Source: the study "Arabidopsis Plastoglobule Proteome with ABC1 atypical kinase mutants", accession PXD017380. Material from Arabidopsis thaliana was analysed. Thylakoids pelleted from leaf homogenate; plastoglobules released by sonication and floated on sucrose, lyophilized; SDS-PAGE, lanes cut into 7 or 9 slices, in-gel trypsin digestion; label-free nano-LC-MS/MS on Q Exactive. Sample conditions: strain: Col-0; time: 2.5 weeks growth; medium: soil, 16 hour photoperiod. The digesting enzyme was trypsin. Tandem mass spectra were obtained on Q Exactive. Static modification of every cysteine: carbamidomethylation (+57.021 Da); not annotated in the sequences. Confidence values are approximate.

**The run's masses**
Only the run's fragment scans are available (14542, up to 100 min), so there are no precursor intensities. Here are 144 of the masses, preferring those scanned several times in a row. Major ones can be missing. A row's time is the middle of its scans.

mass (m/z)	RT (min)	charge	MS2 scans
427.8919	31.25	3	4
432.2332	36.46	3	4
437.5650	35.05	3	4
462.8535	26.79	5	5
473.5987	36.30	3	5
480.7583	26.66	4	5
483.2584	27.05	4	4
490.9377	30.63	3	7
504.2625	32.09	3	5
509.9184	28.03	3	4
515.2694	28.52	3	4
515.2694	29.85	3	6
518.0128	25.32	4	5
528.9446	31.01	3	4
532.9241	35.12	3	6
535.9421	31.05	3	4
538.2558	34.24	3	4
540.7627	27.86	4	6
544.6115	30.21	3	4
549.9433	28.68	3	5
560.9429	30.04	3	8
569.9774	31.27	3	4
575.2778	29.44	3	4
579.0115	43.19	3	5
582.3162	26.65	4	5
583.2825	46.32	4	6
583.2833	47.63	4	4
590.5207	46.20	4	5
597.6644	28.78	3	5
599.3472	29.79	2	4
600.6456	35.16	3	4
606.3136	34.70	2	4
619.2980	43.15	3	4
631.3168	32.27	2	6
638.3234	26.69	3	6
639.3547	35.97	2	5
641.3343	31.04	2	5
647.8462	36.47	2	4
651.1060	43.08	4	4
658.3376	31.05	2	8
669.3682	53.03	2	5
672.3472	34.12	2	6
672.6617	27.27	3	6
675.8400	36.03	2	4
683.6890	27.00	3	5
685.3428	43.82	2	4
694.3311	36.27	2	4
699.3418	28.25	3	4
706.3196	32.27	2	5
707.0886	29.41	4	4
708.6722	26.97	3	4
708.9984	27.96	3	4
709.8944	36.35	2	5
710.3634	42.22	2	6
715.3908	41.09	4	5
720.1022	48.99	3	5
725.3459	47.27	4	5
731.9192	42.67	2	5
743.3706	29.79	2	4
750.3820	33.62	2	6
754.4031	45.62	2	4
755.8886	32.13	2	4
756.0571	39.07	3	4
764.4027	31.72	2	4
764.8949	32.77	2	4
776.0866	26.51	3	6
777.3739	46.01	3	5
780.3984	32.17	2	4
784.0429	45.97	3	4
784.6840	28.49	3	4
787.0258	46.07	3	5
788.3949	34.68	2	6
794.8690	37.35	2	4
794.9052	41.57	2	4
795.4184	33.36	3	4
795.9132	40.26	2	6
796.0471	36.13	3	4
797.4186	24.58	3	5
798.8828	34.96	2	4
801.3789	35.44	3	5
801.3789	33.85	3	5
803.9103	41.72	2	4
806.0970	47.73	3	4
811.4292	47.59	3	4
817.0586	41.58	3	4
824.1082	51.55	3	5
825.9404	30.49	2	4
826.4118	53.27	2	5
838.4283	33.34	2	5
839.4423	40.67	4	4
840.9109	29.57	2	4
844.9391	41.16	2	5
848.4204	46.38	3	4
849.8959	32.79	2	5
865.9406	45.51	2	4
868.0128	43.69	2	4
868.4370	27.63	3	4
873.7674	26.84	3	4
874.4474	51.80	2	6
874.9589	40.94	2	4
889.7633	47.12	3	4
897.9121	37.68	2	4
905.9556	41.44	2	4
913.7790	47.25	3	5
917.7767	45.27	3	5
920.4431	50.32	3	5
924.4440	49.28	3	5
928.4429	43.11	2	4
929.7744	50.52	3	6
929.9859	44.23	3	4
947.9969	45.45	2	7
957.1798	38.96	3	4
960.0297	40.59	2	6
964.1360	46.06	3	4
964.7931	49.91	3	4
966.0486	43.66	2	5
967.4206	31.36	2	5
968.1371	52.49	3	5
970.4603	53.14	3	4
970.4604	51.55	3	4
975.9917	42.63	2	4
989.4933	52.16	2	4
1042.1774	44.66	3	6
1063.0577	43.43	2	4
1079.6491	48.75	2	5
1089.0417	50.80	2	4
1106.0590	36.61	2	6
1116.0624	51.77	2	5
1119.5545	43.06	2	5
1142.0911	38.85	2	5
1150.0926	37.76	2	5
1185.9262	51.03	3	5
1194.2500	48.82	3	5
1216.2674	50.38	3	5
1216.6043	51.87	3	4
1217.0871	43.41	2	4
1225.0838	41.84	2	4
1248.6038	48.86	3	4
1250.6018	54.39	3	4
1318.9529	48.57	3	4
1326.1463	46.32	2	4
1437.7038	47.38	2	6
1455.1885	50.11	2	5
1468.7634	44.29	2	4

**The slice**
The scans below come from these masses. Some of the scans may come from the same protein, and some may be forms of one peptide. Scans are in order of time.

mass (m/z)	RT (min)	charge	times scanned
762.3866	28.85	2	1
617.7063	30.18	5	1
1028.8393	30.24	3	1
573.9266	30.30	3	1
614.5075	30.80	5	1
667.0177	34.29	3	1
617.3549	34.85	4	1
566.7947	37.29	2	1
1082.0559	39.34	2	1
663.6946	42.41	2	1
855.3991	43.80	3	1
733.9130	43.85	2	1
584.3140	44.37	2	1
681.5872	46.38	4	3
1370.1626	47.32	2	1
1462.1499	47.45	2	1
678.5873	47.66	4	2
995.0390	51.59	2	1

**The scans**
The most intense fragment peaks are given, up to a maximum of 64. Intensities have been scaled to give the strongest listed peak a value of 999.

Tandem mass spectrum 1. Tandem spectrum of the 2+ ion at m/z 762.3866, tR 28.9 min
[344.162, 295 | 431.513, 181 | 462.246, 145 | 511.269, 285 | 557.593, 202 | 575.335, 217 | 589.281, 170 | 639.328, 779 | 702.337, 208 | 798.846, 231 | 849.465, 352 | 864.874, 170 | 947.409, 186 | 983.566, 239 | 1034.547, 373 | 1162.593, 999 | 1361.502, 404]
ID: IM[Oxidation]IHQPLGGAQGGQT (favoured, 75%) or IMIH[Oxidation]QPLGGAQGGQT (outside chance, 15%)
Same sequence; the site is what is uncertain.
Assignments under the best match: 511.269 [b(4)] | 639.328 [b(5)] | 849.465 [b(7)] | 1034.547 [b(10)] | 1162.593 [b(11)]

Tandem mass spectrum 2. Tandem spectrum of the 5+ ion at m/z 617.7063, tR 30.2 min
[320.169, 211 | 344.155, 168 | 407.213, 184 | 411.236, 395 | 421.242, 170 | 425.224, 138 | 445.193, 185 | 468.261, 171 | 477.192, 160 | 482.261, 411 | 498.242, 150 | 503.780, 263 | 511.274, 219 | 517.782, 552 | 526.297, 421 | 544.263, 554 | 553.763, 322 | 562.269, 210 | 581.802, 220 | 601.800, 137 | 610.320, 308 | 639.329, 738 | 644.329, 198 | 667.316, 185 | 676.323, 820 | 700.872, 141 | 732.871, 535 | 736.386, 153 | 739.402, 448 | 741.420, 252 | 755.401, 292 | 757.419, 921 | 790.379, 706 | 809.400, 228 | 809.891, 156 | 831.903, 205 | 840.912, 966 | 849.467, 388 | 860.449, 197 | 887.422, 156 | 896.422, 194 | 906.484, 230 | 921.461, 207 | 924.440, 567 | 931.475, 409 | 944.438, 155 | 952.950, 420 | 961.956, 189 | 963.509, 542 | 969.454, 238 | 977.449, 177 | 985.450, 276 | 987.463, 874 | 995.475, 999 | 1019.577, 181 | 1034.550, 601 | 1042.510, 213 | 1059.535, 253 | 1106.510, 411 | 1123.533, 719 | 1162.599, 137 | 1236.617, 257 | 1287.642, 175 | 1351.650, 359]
ID: IM[Oxidation]IHQPLGGAQGGQTDIDIQANEM[Oxidation]LHHK (secure, 99%)
Assignments: 924.440 [y(7)] | 995.475 [y(8)] | 498.242 [y(8)(2+)] | 1123.533 [y(9)] | 562.269 [y(9)(2+)] | 1236.617 [y(10)] | 1351.650 [y(11)] | 676.323 [y(11)(2+)] | 732.871 [y(12)(2+)] | 790.379 [y(13)(2+)] | 840.912 [y(14)(2+)] | 961.956 [y(17)(2+)] | 1287.642 [y(24)(2+)] | 511.274 [b(4)] | 639.329 [b(5)] | 320.169 [b(5)(2+)] | 736.386 [b(6)] | 849.467 [b(7)] | 906.484 [b(8)] | 963.509 [b(9)] | 482.261 [b(9)(2+)] | 1034.550 [b(10)] | 517.782 [b(10)(2+)] | 1162.599 [b(11)] | 581.802 [b(11)(2+)] | 610.320 [b(12)(2+)] | 931.475 [y(8)-64] | 977.449 [y(8)-18] | 1059.535 [y(9)-64] | 1106.510 [y(9)-17] | 553.763 [y(9)-17(2+)] | 644.329 [y(11)-64(2+)] | 667.316 [y(11)-18(2+)] | 700.872 [y(12)-64(2+)] | 831.903 [y(14)-18(2+)] | 896.422 [y(15)-17(2+)] | 952.950 [y(17)-18(2+)] | 601.800 [b(12)-17(2+)] | 344.155 [internal GGQT] | 445.193 [internal TDID]

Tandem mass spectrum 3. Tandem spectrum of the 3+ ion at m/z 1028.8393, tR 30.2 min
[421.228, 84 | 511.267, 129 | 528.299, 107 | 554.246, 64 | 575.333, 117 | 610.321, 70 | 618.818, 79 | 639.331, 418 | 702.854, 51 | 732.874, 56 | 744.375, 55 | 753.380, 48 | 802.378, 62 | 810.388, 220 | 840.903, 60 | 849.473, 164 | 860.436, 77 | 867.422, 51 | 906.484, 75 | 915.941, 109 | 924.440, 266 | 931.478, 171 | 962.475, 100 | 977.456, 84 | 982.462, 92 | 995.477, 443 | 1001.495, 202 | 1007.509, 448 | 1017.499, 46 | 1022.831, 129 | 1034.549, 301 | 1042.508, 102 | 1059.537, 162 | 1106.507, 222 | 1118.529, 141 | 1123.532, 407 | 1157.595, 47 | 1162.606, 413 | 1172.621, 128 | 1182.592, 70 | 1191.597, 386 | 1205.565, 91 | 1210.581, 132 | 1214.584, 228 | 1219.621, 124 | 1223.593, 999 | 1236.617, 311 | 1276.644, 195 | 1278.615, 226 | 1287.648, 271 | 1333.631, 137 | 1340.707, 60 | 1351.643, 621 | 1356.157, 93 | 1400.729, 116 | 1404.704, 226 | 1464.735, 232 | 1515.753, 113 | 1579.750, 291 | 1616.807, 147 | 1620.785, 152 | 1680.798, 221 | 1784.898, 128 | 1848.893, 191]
The same neutral mass as scan 2, in a different charge state and at about the same time. Shared peaks include scan 2's b(12)(2+), y(7), y(8), y(9), y(10), y(11), y(12)(2+) and y(14)(2+).
ID: IM[Oxidation]IHQPLGGAQGGQTDIDIQANEM[Oxidation]LHHK (secure, 99%)
Assignments: 421.228 [y(3)] | 810.388 [y(6)] | 924.440 [y(7)] | 995.477 [y(8)] | 1123.532 [y(9)] | 1236.617 [y(10)] | 618.818 [y(10)(2+)] | 1351.643 [y(11)] | 1464.735 [y(12)] | 732.874 [y(12)(2+)] | 1579.750 [y(13)] | 1680.798 [y(14)] | 840.903 [y(14)(2+)] | 1118.529 [y(21)(2+)] | 1223.593 [y(23)(2+)] | 1356.157 [y(25)(2+)] | 511.267 [b(4)] | 639.331 [b(5)] | 849.473 [b(7)] | 906.484 [b(8)] | 1034.549 [b(10)] | 1162.606 [b(11)] | 1219.621 [b(12)] | 610.321 [b(12)(2+)] | 1276.644 [b(13)] | 1404.704 [b(14)] | 702.854 [b(14)(2+)] | 753.380 [b(15)(2+)] | 1620.785 [b(16)] | 867.422 [b(17)(2+)] | 1848.893 [b(18)] | 860.436 [y(7)-64] | 931.478 [y(8)-64] | 977.456 [y(8)-18] | 1059.537 [y(9)-64] | 1106.507 [y(9)-17] | 1172.621 [y(10)-64] | 1287.648 [y(11)-64] | 1333.631 [y(11)-18] | 1400.729 [y(12)-64] | 1515.753 [y(13)-64] | 1616.807 [y(14)-64] | 1191.597 [y(23)-64(2+)] | 1214.584 [y(23)-18(2+)] | 1278.615 [y(24)-18(2+)] | 575.333 [b(5)-64] | 1017.499 [b(10)-17] | 1340.707 [b(14)-64] | 744.375 [b(15)-18(2+)] | 802.378 [b(16)-17(2+)] | 1784.898 [b(18)-64] | 915.941 [b(18)-18(2+)] | 1007.509 [parent-64(3+)] | 1022.831 [parent-18(3+)]

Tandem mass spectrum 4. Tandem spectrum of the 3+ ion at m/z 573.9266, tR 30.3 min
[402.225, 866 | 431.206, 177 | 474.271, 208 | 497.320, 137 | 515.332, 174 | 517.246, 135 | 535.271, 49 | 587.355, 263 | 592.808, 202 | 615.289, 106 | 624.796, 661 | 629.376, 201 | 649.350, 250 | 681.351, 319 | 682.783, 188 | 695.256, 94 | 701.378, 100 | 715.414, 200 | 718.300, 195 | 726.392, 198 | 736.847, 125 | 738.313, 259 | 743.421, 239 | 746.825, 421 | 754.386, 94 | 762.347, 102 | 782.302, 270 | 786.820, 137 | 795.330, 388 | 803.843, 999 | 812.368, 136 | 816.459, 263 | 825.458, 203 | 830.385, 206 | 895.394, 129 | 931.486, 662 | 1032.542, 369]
ID: INQDTDRDFFM[Dioxidation]SAK (uncertain, 40%)
Assignments: 615.289 [y(5)] | 762.347 [y(6)] | 517.246 [y(8)(2+)] | 682.783 [y(11)(2+)] | 746.825 [y(12)(2+)] | 803.843 [y(13)(2+)] | 738.313 [y(12)-17(2+)] | 795.330 [y(13)-17(2+)]

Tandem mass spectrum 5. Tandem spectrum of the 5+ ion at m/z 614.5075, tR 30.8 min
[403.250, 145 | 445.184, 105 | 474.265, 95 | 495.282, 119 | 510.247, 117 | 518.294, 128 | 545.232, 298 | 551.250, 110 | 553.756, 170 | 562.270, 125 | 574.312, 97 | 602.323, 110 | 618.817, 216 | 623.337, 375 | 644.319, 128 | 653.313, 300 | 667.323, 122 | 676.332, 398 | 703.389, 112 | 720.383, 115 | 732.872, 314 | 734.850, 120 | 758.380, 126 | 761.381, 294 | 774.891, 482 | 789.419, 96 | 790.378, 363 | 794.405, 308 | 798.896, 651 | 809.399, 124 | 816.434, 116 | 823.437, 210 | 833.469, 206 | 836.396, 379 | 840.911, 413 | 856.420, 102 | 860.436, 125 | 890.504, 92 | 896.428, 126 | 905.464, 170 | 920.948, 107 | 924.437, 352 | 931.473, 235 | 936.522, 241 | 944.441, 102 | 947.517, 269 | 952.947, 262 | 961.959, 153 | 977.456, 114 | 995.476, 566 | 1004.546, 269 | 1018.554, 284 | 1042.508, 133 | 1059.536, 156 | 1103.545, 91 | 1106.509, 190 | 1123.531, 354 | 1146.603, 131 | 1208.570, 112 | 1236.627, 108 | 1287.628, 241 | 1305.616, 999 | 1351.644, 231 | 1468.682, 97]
Relative to scan 2, the neutral mass is about 15.99 Da lighter. Shared peaks include that scan's y(10), y(11), y(11)(2+), y(12)(2+), y(13)(2+), y(14)(2+), y(17)(2+) and y(24)(2+). Shifted by that mass: scan 2's b(4) to 495.282, b(5) to 623.337, b(6) to 720.383, b(7) to 833.469, b(8) to 890.504.
ID: IMIHQPLGGAQGGQTDIDIQANEM[Oxidation]LHHK (secure, 99%)
Assignments: 924.437 [y(7)] | 995.476 [y(8)] | 1123.531 [y(9)] | 562.270 [y(9)(2+)] | 1236.627 [y(10)] | 618.817 [y(10)(2+)] | 1351.644 [y(11)] | 676.332 [y(11)(2+)] | 732.872 [y(12)(2+)] | 790.378 [y(13)(2+)] | 840.911 [y(14)(2+)] | 961.959 [y(17)(2+)] | 1287.628 [y(24)(2+)] | 495.282 [b(4)] | 623.337 [b(5)] | 720.383 [b(6)] | 833.469 [b(7)] | 890.504 [b(8)] | 947.517 [b(9)] | 474.265 [b(9)(2+)] | 1018.554 [b(10)] | 1146.603 [b(11)] | 602.323 [b(12)(2+)] | 860.436 [y(7)-64] | 931.473 [y(8)-64] | 977.456 [y(8)-18] | 1059.536 [y(9)-64] | 1106.509 [y(9)-17] | 553.756 [y(9)-17(2+)] | 667.323 [y(11)-18(2+)] | 758.380 [y(13)-64(2+)] | 896.428 [y(15)-17(2+)] | 952.947 [y(17)-18(2+)] | 816.434 [b(7)-17]

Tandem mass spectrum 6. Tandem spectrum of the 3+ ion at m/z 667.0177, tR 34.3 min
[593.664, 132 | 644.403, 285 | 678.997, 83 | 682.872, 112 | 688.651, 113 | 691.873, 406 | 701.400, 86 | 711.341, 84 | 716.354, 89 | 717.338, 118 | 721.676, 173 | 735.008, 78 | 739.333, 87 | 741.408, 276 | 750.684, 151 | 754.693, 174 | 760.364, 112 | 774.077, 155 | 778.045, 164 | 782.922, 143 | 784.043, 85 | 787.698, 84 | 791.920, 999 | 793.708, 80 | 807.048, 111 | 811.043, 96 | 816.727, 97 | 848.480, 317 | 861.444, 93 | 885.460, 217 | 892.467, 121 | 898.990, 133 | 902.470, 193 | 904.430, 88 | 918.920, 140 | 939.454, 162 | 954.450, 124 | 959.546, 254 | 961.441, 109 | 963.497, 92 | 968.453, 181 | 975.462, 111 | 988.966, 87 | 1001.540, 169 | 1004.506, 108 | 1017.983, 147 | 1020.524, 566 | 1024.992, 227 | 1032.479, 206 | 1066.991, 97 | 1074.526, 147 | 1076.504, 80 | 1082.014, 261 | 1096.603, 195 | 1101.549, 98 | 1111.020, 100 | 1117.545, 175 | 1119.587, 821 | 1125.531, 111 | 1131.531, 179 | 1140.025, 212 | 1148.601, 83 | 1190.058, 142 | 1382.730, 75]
ID: DSTITVGTQHSLDPLTSVK (probable, 90%)
Assignments: 644.403 [y(6)] | 959.546 [y(9)] | 1096.603 [y(10)] | 1382.730 [y(13)] | 691.873 [y(13)(2+)] | 741.408 [y(14)(2+)] | 791.920 [y(15)(2+)] | 848.480 [y(16)(2+)] | 898.990 [y(17)(2+)] | 682.872 [y(13)-18(2+)] | 782.922 [y(15)-18(2+)]

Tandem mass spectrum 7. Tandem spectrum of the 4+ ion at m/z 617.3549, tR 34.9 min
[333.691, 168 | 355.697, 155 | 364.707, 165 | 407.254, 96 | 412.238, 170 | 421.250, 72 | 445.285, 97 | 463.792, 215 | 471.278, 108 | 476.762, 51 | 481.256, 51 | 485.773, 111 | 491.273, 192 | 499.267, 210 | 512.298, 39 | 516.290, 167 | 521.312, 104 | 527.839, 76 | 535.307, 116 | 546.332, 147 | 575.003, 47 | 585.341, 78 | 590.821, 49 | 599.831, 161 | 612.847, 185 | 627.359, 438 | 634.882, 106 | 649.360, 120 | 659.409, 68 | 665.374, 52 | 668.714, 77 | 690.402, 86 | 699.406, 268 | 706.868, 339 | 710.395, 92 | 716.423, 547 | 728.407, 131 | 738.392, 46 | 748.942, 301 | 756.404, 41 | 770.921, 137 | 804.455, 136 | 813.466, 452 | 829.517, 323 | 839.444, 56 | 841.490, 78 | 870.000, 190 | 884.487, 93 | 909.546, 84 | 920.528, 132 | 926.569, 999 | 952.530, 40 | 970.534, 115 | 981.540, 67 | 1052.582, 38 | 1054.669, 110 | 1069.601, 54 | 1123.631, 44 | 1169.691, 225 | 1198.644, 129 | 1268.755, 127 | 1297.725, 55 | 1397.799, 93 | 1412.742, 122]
ID: unassigned

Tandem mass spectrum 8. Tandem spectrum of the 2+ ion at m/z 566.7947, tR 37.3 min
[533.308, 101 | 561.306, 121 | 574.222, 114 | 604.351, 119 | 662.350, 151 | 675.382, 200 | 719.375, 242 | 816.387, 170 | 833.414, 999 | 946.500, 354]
ID: WINGTWDLK (secure, 99%)
Assignments: 561.306 [y(4)] | 662.350 [y(5)] | 719.375 [y(6)] | 833.414 [y(7)] | 946.500 [y(8)] | 816.387 [y(7)-17]

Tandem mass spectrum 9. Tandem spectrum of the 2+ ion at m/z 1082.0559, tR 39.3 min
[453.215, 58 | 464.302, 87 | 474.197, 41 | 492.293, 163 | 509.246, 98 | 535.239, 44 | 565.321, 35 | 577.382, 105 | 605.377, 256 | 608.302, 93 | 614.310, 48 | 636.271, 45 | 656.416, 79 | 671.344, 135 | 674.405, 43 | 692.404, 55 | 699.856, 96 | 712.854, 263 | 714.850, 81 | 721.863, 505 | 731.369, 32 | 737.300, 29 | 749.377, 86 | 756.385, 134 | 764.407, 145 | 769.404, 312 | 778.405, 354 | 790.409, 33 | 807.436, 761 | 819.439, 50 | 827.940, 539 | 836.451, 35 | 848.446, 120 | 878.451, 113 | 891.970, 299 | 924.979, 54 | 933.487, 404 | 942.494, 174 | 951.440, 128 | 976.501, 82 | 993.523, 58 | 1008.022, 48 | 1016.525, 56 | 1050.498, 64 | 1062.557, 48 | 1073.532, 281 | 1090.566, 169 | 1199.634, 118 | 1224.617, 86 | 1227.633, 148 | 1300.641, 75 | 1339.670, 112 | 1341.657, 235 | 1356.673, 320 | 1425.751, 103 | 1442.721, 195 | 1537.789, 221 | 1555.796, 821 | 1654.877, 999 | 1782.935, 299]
ID: LLQHLSDPWHNTIVQTFN (secure, 99%)
Assignments: 608.302 [y(5)] | 1073.532 [y(9)] | 1356.673 [y(11)] | 492.293 [b(4)] | 605.377 [b(5)] | 692.404 [b(6)] | 807.436 [b(7)] | 1090.566 [b(9)] | 1227.633 [b(10)] | 614.310 [b(10)(2+)] | 1341.657 [b(11)] | 671.344 [b(11)(2+)] | 1442.721 [b(12)] | 721.863 [b(12)(2+)] | 1555.796 [b(13)] | 778.405 [b(13)(2+)] | 1654.877 [b(14)] | 827.940 [b(14)(2+)] | 1782.935 [b(15)] | 891.970 [b(15)(2+)] | 942.494 [b(16)(2+)] | 674.405 [b(6)-18] | 790.409 [b(7)-17] | 712.854 [b(12)-18(2+)] | 1537.789 [b(13)-18] | 769.404 [b(13)-18(2+)] | 933.487 [b(16)-18(2+)] | 464.302 [a(4)] | 577.382 [a(5)] | 1199.634 [a(10)] | 535.239 [internal PWHN] | 749.377 [internal PWHNTI]

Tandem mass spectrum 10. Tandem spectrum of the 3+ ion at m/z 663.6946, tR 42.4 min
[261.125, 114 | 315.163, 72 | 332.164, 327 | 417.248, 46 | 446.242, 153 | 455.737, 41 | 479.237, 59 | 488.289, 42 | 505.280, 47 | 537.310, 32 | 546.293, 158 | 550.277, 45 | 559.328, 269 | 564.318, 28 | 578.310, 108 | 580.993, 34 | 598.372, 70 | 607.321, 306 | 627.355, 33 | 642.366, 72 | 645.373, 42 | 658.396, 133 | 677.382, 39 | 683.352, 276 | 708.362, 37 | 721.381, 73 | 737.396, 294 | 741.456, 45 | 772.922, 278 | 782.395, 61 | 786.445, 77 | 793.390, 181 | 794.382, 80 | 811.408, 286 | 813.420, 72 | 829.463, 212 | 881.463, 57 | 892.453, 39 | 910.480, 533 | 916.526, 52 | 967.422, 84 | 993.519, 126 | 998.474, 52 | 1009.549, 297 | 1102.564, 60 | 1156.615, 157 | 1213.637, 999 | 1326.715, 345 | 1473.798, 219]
ID: LAM[Oxidation]LAFLGFVVQHNVT[Formyl]GK (probable, 85%)
Assignments: 546.293 [y(5)] | 683.352 [y(6)] | 811.408 [y(7)] | 910.480 [y(8)] | 455.737 [y(8)(2+)] | 1009.549 [y(9)] | 505.280 [y(9)(2+)] | 1156.615 [y(10)] | 1213.637 [y(11)] | 607.321 [y(11)(2+)] | 1326.715 [y(12)] | 1473.798 [y(13)] | 737.396 [y(13)(2+)] | 772.922 [y(14)(2+)] | 829.463 [y(15)(2+)] | 332.164 [b(3)] | 315.163 [y(3)-18] | 793.390 [y(7)-18] | 794.382 [y(7)-17] | 892.453 [y(8)-18] | 642.366 [parent-64(3+)] | 479.237 [internal M[Oxidation]LAF]

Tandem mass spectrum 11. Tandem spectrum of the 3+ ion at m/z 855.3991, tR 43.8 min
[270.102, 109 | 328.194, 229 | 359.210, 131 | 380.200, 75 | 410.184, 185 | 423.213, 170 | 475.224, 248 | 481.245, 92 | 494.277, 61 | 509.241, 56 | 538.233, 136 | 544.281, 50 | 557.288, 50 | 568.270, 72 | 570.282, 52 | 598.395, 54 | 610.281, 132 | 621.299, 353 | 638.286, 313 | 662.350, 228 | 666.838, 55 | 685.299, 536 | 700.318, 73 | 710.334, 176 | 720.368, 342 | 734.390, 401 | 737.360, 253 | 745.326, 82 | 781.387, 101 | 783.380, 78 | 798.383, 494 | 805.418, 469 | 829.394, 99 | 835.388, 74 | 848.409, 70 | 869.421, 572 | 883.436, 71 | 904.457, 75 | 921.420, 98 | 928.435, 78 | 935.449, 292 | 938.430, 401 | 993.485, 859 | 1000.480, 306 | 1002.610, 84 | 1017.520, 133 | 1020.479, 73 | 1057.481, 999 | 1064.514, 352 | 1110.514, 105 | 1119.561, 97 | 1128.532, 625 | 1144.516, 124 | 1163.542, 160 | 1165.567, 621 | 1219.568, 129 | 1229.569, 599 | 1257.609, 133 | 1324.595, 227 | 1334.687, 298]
ID: DIVM[Oxidation]YVNSPGGSVTAGMAIFDTM[Oxidation]R (probable, 90%)
Assignments: 538.233 [y(4)] | 685.299 [y(5)] | 798.383 [y(6)] | 869.421 [y(7)] | 1057.481 [y(9)] | 1128.532 [y(10)] | 1229.569 [y(11)] | 475.224 [b(4)] | 638.286 [b(5)] | 737.360 [b(6)] | 938.430 [b(8)] | 621.299 [y(5)-64] | 734.390 [y(6)-64] | 805.418 [y(7)-64] | 993.485 [y(9)-64] | 1110.514 [y(10)-18] | 1165.567 [y(11)-64] | 509.241 [internal VM[Oxidation]YV]

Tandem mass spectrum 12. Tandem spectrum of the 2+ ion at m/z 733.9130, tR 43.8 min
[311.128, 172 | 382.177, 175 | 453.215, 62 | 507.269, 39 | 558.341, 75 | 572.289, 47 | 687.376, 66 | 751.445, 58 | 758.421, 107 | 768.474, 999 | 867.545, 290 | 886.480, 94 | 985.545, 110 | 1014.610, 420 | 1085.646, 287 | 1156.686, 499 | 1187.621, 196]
ID: YFAAFVPLVNGLR (secure, 99%)
Assignments: 558.341 [y(5)] | 768.474 [y(7)] | 867.545 [y(8)] | 1014.610 [y(9)] | 1085.646 [y(10)] | 1156.686 [y(11)] | 382.177 [b(3)] | 453.215 [b(4)] | 751.445 [y(7)-17]

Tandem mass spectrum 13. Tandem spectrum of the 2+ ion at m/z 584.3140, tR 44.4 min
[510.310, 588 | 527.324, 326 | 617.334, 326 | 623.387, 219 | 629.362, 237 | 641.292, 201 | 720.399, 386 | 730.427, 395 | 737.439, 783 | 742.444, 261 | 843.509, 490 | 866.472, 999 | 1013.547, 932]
ID: GPFENLLQHL (secure, 99%)
Assignments: 510.310 [y(4)] | 623.387 [y(5)] | 737.439 [y(6)] | 866.472 [y(7)] | 1013.547 [y(8)] | 720.399 [y(6)-17] | 641.292 [b(6)-17]

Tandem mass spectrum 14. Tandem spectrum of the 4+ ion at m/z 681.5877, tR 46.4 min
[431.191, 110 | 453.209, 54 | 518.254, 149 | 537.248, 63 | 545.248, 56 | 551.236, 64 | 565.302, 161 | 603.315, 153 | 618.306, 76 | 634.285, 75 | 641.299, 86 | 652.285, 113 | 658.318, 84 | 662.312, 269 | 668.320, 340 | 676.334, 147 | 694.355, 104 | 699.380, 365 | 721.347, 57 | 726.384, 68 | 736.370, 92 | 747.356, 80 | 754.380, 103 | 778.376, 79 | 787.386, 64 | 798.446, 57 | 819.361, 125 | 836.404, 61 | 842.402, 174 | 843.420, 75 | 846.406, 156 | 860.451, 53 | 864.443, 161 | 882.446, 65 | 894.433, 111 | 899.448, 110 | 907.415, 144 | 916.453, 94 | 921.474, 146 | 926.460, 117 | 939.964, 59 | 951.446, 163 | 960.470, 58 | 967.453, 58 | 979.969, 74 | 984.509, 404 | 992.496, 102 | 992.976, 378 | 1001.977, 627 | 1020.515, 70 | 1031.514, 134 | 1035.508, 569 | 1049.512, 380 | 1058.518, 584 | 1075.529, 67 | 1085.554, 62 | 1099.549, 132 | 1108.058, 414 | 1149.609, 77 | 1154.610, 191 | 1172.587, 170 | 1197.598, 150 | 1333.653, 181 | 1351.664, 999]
ID: GPFENLLQHLSDPW[Oxidation]HNTIVQTFN (uncertain, 45%) or GPFENLLQHLSDPWH[Oxidation]NTIVQTFN (outside chance, 15%) or GPFENLLQHLSDP[Oxidation]WHNTIVQTFN (outside chance, 15%)
Same sequence; the site is what is uncertain.
Assignments under the best match: 1333.653 [y(22)(2+)] | 431.191 [b(4)] | 658.318 [b(6)] | 899.448 [b(8)] | 1149.609 [b(10)] | 1351.664 [b(12)] | 676.334 [b(12)(2+)] | 894.433 [b(15)(2+)] | 951.446 [b(16)(2+)] | 1001.977 [b(17)(2+)] | 668.320 [b(17)(3+)] | 1058.518 [b(18)(2+)] | 1108.058 [b(19)(2+)] | 864.443 [b(22)(3+)] | 641.299 [b(6)-17] | 754.380 [b(7)-17] | 882.446 [b(8)-17] | 992.976 [b(17)-18(2+)] | 1049.512 [b(18)-18(2+)] | 1099.549 [b(19)-17(2+)] | 453.209 [internal HLSD] | 551.236 [internal PW[Oxidation]HN] | 652.285 [internal PW[Oxidation]HNT]

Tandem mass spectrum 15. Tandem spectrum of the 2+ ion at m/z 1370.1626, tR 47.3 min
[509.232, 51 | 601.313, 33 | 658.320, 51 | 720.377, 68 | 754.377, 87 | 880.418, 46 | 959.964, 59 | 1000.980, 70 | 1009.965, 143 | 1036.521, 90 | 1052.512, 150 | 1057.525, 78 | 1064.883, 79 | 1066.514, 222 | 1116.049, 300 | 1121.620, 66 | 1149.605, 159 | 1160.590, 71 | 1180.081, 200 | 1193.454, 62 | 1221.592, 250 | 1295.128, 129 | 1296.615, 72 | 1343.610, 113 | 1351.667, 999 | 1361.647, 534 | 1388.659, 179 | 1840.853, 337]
ID: GPFENLLQHLSDPW[Dioxidation]HNTIVQTFN (outside chance, 35%)
Assignments: 509.232 [y(4)] | 1388.659 [y(11)] | 1840.853 [y(15)] | 658.320 [b(6)] | 1036.521 [b(9)] | 1149.605 [b(10)] | 1351.667 [b(12)] | 1009.965 [b(17)(2+)] | 1066.514 [b(18)(2+)] | 1116.049 [b(19)(2+)] | 1180.081 [b(20)(2+)] | 754.377 [b(7)-17] | 1221.592 [b(21)-18(2+)] | 1295.128 [b(22)-18(2+)] | 1361.647 [parent-17(2+)]

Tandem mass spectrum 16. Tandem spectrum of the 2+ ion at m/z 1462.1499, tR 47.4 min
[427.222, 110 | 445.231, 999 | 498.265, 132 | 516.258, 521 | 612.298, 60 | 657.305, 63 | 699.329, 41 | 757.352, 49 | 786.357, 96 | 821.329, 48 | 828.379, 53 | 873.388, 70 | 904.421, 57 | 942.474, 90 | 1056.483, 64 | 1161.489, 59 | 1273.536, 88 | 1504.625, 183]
ID: DLLDEAESSNSEDVFESNPTEVAPSLE (probable, 90%)
Assignments: 445.231 [y(4)] | 516.258 [y(5)] | 942.474 [y(9)] | 657.305 [b(6)] | 786.357 [b(7)] | 873.388 [b(8)] | 1161.489 [b(11)] | 1504.625 [b(14)] | 427.222 [y(4)-18] | 498.265 [y(5)-18]

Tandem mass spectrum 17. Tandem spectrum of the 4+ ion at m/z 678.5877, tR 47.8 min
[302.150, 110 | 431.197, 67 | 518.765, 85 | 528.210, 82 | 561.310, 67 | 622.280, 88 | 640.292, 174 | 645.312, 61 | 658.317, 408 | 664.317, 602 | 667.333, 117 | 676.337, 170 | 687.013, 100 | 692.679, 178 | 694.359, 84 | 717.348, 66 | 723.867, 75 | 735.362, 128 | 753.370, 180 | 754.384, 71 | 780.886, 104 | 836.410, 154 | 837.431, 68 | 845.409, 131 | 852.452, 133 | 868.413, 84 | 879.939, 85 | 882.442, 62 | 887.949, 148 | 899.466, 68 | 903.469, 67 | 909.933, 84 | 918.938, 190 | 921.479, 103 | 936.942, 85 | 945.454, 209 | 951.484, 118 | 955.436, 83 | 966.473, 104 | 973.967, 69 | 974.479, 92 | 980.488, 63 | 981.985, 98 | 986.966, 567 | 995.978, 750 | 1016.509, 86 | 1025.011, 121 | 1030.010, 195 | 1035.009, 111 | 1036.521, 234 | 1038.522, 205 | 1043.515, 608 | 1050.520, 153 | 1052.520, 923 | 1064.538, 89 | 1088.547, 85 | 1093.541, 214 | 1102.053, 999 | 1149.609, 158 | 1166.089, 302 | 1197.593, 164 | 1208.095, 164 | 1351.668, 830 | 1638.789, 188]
Relative to scan 9, this peptide measures about 548.22 Da heavier. Moved by the same mass, divided by the ion's charge: scan 9's b(9) to 1638.789 (b(14) here), b(11)(2+) to 945.454 (b(16)(2+) here), b(12)(2+) to 995.978 (b(17)(2+) here), b(13)(2+) to 1052.520 (b(18)(2+) here), b(14)(2+) to 1102.053 (b(19)(2+) here).
ID: GPFENLLQHLSDPW[Trp->Kynurenin]HNTIVQTFN (probable, 85%)
Assignments: 302.150 [b(3)] | 431.197 [b(4)] | 658.317 [b(6)] | 899.466 [b(8)] | 1036.521 [b(9)] | 518.765 [b(9)(2+)] | 1149.609 [b(10)] | 1351.668 [b(12)] | 676.337 [b(12)(2+)] | 1638.789 [b(14)] | 945.454 [b(16)(2+)] | 995.978 [b(17)(2+)] | 664.317 [b(17)(3+)] | 1052.520 [b(18)(2+)] | 1102.053 [b(19)(2+)] | 1166.089 [b(20)(2+)] | 528.210 [b(5)-17] | 754.384 [b(7)-17] | 882.442 [b(8)-17] | 667.333 [b(12)-18(2+)] | 936.942 [b(16)-17(2+)] | 986.966 [b(17)-18(2+)] | 1043.515 [b(18)-18(2+)] | 1093.541 [b(19)-17(2+)] | 1208.095 [b(21)-17(2+)] | 753.370 [internal PW[Trp->Kynurenin]HNTI]

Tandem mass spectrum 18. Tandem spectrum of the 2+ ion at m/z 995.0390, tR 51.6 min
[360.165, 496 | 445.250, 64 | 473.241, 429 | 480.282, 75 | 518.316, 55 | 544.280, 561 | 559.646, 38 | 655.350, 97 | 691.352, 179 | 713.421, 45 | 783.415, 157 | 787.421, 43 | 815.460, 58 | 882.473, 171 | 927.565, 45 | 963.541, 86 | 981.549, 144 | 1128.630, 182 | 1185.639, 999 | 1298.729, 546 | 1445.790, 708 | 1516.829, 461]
ID: [Formyl]-LAM[Oxidation]LAFLGFVVQHNVTGK (probable, 90%)
Assignments: 655.350 [y(6)] | 783.415 [y(7)] | 882.473 [y(8)] | 981.549 [y(9)] | 1128.630 [y(10)] | 1185.639 [y(11)] | 1298.729 [y(12)] | 1445.790 [y(13)] | 1516.829 [y(14)] | 815.460 [y(15)(2+)] | 360.165 [b(3)] | 473.241 [b(4)] | 544.280 [b(5)] | 691.352 [b(6)] | 963.541 [y(9)-18] | 480.282 [b(5)-64] | 445.250 [a(4)]

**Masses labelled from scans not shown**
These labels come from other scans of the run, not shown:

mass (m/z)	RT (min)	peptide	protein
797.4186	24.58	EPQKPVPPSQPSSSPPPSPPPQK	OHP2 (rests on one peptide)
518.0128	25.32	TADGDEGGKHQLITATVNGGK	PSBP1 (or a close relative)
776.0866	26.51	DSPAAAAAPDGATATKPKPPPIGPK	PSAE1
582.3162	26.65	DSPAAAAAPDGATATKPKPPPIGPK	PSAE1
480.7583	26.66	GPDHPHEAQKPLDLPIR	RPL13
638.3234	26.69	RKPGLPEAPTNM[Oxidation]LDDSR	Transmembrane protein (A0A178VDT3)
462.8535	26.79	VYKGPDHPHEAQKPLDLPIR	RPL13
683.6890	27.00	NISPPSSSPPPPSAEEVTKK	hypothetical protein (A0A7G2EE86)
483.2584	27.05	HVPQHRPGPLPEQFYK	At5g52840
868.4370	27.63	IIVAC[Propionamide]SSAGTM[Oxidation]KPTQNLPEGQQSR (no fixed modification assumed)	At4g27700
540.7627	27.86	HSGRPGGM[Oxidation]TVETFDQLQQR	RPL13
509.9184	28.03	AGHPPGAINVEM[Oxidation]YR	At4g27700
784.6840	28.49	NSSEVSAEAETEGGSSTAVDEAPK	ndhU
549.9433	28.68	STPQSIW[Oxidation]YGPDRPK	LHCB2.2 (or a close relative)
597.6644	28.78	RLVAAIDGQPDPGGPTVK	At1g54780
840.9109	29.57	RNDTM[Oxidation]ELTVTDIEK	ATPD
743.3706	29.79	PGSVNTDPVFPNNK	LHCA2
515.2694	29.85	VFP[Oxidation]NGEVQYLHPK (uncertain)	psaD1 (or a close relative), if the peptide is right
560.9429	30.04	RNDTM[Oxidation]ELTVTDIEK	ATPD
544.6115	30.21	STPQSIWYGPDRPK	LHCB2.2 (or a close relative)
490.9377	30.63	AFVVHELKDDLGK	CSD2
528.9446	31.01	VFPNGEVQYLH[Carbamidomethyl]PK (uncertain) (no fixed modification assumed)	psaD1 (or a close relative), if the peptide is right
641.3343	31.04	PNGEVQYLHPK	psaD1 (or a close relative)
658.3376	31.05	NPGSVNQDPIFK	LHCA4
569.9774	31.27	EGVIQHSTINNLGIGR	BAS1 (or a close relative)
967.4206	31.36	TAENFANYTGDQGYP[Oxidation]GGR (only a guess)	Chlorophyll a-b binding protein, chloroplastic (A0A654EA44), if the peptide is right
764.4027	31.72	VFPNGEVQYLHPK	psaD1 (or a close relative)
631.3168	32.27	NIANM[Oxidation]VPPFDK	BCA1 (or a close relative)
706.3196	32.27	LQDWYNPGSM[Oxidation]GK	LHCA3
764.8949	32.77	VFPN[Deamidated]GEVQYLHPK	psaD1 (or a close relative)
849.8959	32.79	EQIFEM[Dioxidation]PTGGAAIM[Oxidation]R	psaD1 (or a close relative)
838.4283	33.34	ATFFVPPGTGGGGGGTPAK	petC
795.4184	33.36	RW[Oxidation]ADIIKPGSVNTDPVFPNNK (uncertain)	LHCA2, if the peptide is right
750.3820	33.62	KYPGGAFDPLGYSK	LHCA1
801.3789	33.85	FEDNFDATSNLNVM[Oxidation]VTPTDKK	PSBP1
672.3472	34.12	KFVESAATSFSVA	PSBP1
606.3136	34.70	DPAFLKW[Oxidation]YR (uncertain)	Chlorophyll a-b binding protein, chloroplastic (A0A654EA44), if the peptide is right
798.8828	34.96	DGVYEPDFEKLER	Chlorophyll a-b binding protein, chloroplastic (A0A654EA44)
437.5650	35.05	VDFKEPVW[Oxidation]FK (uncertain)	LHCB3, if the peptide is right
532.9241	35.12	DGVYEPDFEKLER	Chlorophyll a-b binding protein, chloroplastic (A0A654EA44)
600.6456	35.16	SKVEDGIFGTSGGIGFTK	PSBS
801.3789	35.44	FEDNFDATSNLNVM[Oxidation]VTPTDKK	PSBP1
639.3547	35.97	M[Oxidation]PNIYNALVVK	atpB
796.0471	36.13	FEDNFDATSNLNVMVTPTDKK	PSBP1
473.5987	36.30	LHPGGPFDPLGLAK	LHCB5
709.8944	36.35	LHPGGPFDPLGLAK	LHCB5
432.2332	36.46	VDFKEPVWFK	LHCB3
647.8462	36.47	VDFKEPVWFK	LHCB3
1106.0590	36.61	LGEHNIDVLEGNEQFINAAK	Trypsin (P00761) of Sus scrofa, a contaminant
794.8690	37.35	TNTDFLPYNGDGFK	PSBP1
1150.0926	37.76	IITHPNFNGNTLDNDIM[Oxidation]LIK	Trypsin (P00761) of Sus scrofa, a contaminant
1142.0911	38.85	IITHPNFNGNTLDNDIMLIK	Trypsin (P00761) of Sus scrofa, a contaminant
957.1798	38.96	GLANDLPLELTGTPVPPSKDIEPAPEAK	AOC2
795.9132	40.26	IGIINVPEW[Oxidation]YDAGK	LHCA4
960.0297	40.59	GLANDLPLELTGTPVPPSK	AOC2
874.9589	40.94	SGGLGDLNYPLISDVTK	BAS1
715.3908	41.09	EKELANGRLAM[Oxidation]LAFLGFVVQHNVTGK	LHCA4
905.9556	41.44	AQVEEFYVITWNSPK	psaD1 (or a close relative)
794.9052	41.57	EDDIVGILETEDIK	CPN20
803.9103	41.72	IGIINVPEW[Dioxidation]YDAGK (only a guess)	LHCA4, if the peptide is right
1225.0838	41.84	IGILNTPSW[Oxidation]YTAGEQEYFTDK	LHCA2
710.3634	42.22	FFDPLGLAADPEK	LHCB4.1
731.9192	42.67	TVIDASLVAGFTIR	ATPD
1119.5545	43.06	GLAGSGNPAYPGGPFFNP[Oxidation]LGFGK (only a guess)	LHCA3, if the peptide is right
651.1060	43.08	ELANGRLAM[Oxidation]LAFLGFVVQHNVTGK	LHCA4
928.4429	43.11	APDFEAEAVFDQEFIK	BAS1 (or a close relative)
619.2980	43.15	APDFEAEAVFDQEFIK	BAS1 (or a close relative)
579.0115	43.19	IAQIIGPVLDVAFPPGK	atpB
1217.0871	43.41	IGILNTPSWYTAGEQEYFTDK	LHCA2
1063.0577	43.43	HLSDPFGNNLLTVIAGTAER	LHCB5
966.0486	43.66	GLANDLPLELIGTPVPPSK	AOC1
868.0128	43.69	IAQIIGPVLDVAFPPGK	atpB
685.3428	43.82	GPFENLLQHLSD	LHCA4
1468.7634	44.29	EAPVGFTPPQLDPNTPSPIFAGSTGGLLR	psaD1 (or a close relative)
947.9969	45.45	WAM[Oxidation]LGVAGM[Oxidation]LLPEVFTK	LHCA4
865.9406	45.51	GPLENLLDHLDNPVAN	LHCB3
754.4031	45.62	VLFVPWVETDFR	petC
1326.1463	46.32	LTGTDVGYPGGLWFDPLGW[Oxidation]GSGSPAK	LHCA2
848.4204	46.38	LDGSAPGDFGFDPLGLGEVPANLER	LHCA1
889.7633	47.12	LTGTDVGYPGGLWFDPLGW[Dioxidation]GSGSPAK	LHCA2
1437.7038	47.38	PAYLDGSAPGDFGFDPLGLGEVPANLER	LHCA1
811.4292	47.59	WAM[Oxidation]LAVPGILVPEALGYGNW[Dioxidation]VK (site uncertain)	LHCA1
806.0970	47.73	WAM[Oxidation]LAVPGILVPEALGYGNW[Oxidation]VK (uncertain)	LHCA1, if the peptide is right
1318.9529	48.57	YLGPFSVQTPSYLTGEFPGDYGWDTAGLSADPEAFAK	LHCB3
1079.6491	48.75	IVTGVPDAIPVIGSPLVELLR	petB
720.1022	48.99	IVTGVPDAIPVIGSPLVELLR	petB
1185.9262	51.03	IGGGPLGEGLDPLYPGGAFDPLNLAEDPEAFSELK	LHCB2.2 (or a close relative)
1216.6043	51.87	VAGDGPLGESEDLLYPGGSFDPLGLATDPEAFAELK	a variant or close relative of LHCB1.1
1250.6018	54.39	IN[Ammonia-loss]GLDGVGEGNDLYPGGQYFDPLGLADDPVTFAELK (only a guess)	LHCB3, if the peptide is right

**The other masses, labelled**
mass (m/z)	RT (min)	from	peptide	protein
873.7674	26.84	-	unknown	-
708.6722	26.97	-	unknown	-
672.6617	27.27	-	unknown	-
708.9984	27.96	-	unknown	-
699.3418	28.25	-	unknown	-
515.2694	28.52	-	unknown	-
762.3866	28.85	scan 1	IM[Oxidation]IHQPLGGAQGGQT (site uncertain)	CLPP5
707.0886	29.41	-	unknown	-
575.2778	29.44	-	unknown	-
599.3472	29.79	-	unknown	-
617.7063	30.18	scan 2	IM[Oxidation]IHQPLGGAQGGQTDIDIQANEM[Oxidation]LHHK	CLPP5
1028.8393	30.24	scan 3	IM[Oxidation]IHQPLGGAQGGQTDIDIQANEM[Oxidation]LHHK	CLPP5
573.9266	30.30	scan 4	INQDTDRDFFM[Dioxidation]SAK (only a guess)	CLPP5, if the peptide is right
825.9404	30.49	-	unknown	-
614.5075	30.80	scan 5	IMIHQPLGGAQGGQTDIDIQANEM[Oxidation]LHHK	CLPP5
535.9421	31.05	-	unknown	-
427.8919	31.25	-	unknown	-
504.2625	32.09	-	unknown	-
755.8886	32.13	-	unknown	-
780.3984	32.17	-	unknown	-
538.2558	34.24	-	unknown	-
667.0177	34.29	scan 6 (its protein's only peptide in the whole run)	DSTITVGTQHSLDPLTSVK	VDAC1 (rests on one peptide)
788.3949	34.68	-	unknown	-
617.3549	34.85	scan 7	unknown	-
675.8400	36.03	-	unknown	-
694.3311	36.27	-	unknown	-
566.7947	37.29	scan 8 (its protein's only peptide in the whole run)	WINGTWDLK	LIL3.1 (rests on one peptide)
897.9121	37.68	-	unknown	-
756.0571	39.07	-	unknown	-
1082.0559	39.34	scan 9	LLQHLSDPWHNTIVQTFN	LHCA4
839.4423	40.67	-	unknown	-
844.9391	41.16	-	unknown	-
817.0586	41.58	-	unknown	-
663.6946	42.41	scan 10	LAM[Oxidation]LAFLGFVVQHNVT[Formyl]GK	LHCA4
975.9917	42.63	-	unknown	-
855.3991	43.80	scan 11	DIVM[Oxidation]YVNSPGGSVTAGMAIFDTM[Oxidation]R	CLPP5
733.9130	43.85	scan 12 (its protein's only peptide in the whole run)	YFAAFVPLVNGLR	VTE5 (rests on one peptide)
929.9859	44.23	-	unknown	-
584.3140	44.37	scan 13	GPFENLLQHL	LHCA4
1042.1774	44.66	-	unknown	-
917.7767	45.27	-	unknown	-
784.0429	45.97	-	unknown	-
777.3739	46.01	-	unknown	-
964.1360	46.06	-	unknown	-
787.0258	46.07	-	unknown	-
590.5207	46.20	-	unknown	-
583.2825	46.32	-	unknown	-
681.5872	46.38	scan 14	GPFENLLQHLSDPW[Oxidation]HNTIVQTFN (only a guess)	LHCA4, if the peptide is right
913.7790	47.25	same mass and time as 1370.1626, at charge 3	GPFENLLQHLSDPW[Dioxidation]HNTIVQTFN (only a guess)	LHCA4, if the peptide is right
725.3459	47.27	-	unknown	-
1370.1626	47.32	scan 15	GPFENLLQHLSDPW[Dioxidation]HNTIVQTFN (only a guess)	LHCA4, if the peptide is right
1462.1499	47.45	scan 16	DLLDEAESSNSEDVFESNPTEVAPSLE	hypothetical protein (A0A7G2E4E8)
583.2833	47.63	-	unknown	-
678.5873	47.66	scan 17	GPFENLLQHLSDPW[Trp->Kynurenin]HNTIVQTFN	LHCA4
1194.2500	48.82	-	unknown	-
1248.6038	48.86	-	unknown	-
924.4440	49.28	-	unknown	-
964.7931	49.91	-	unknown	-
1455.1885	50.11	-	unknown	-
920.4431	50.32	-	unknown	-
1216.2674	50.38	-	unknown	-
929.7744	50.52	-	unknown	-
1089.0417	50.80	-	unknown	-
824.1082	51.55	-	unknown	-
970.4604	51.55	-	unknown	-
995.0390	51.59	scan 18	[Formyl]-LAM[Oxidation]LAFLGFVVQHNVTGK	LHCA4
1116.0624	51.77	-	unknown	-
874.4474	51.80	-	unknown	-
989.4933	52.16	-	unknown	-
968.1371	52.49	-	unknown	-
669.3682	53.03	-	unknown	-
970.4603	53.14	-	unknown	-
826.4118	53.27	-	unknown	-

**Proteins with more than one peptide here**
- Scans 1, 2, 3, 5 and 11: 3 peptides of ATP-dependent Clp protease proteolytic subunit 5, chloroplastic (CLPP5, Q9S834). These scans cover residues 154-177 and 215-242 of its 298 residues. Scan 4 may belong here too.
- Scans 9, 10, 13, 17 and 18: 4 peptides of Chlorophyll a-b binding protein 4, chloroplastic (LHCA4, P27521). These scans cover residues 211-251 of its 251 residues. Scans 14 and 15 may belong here too.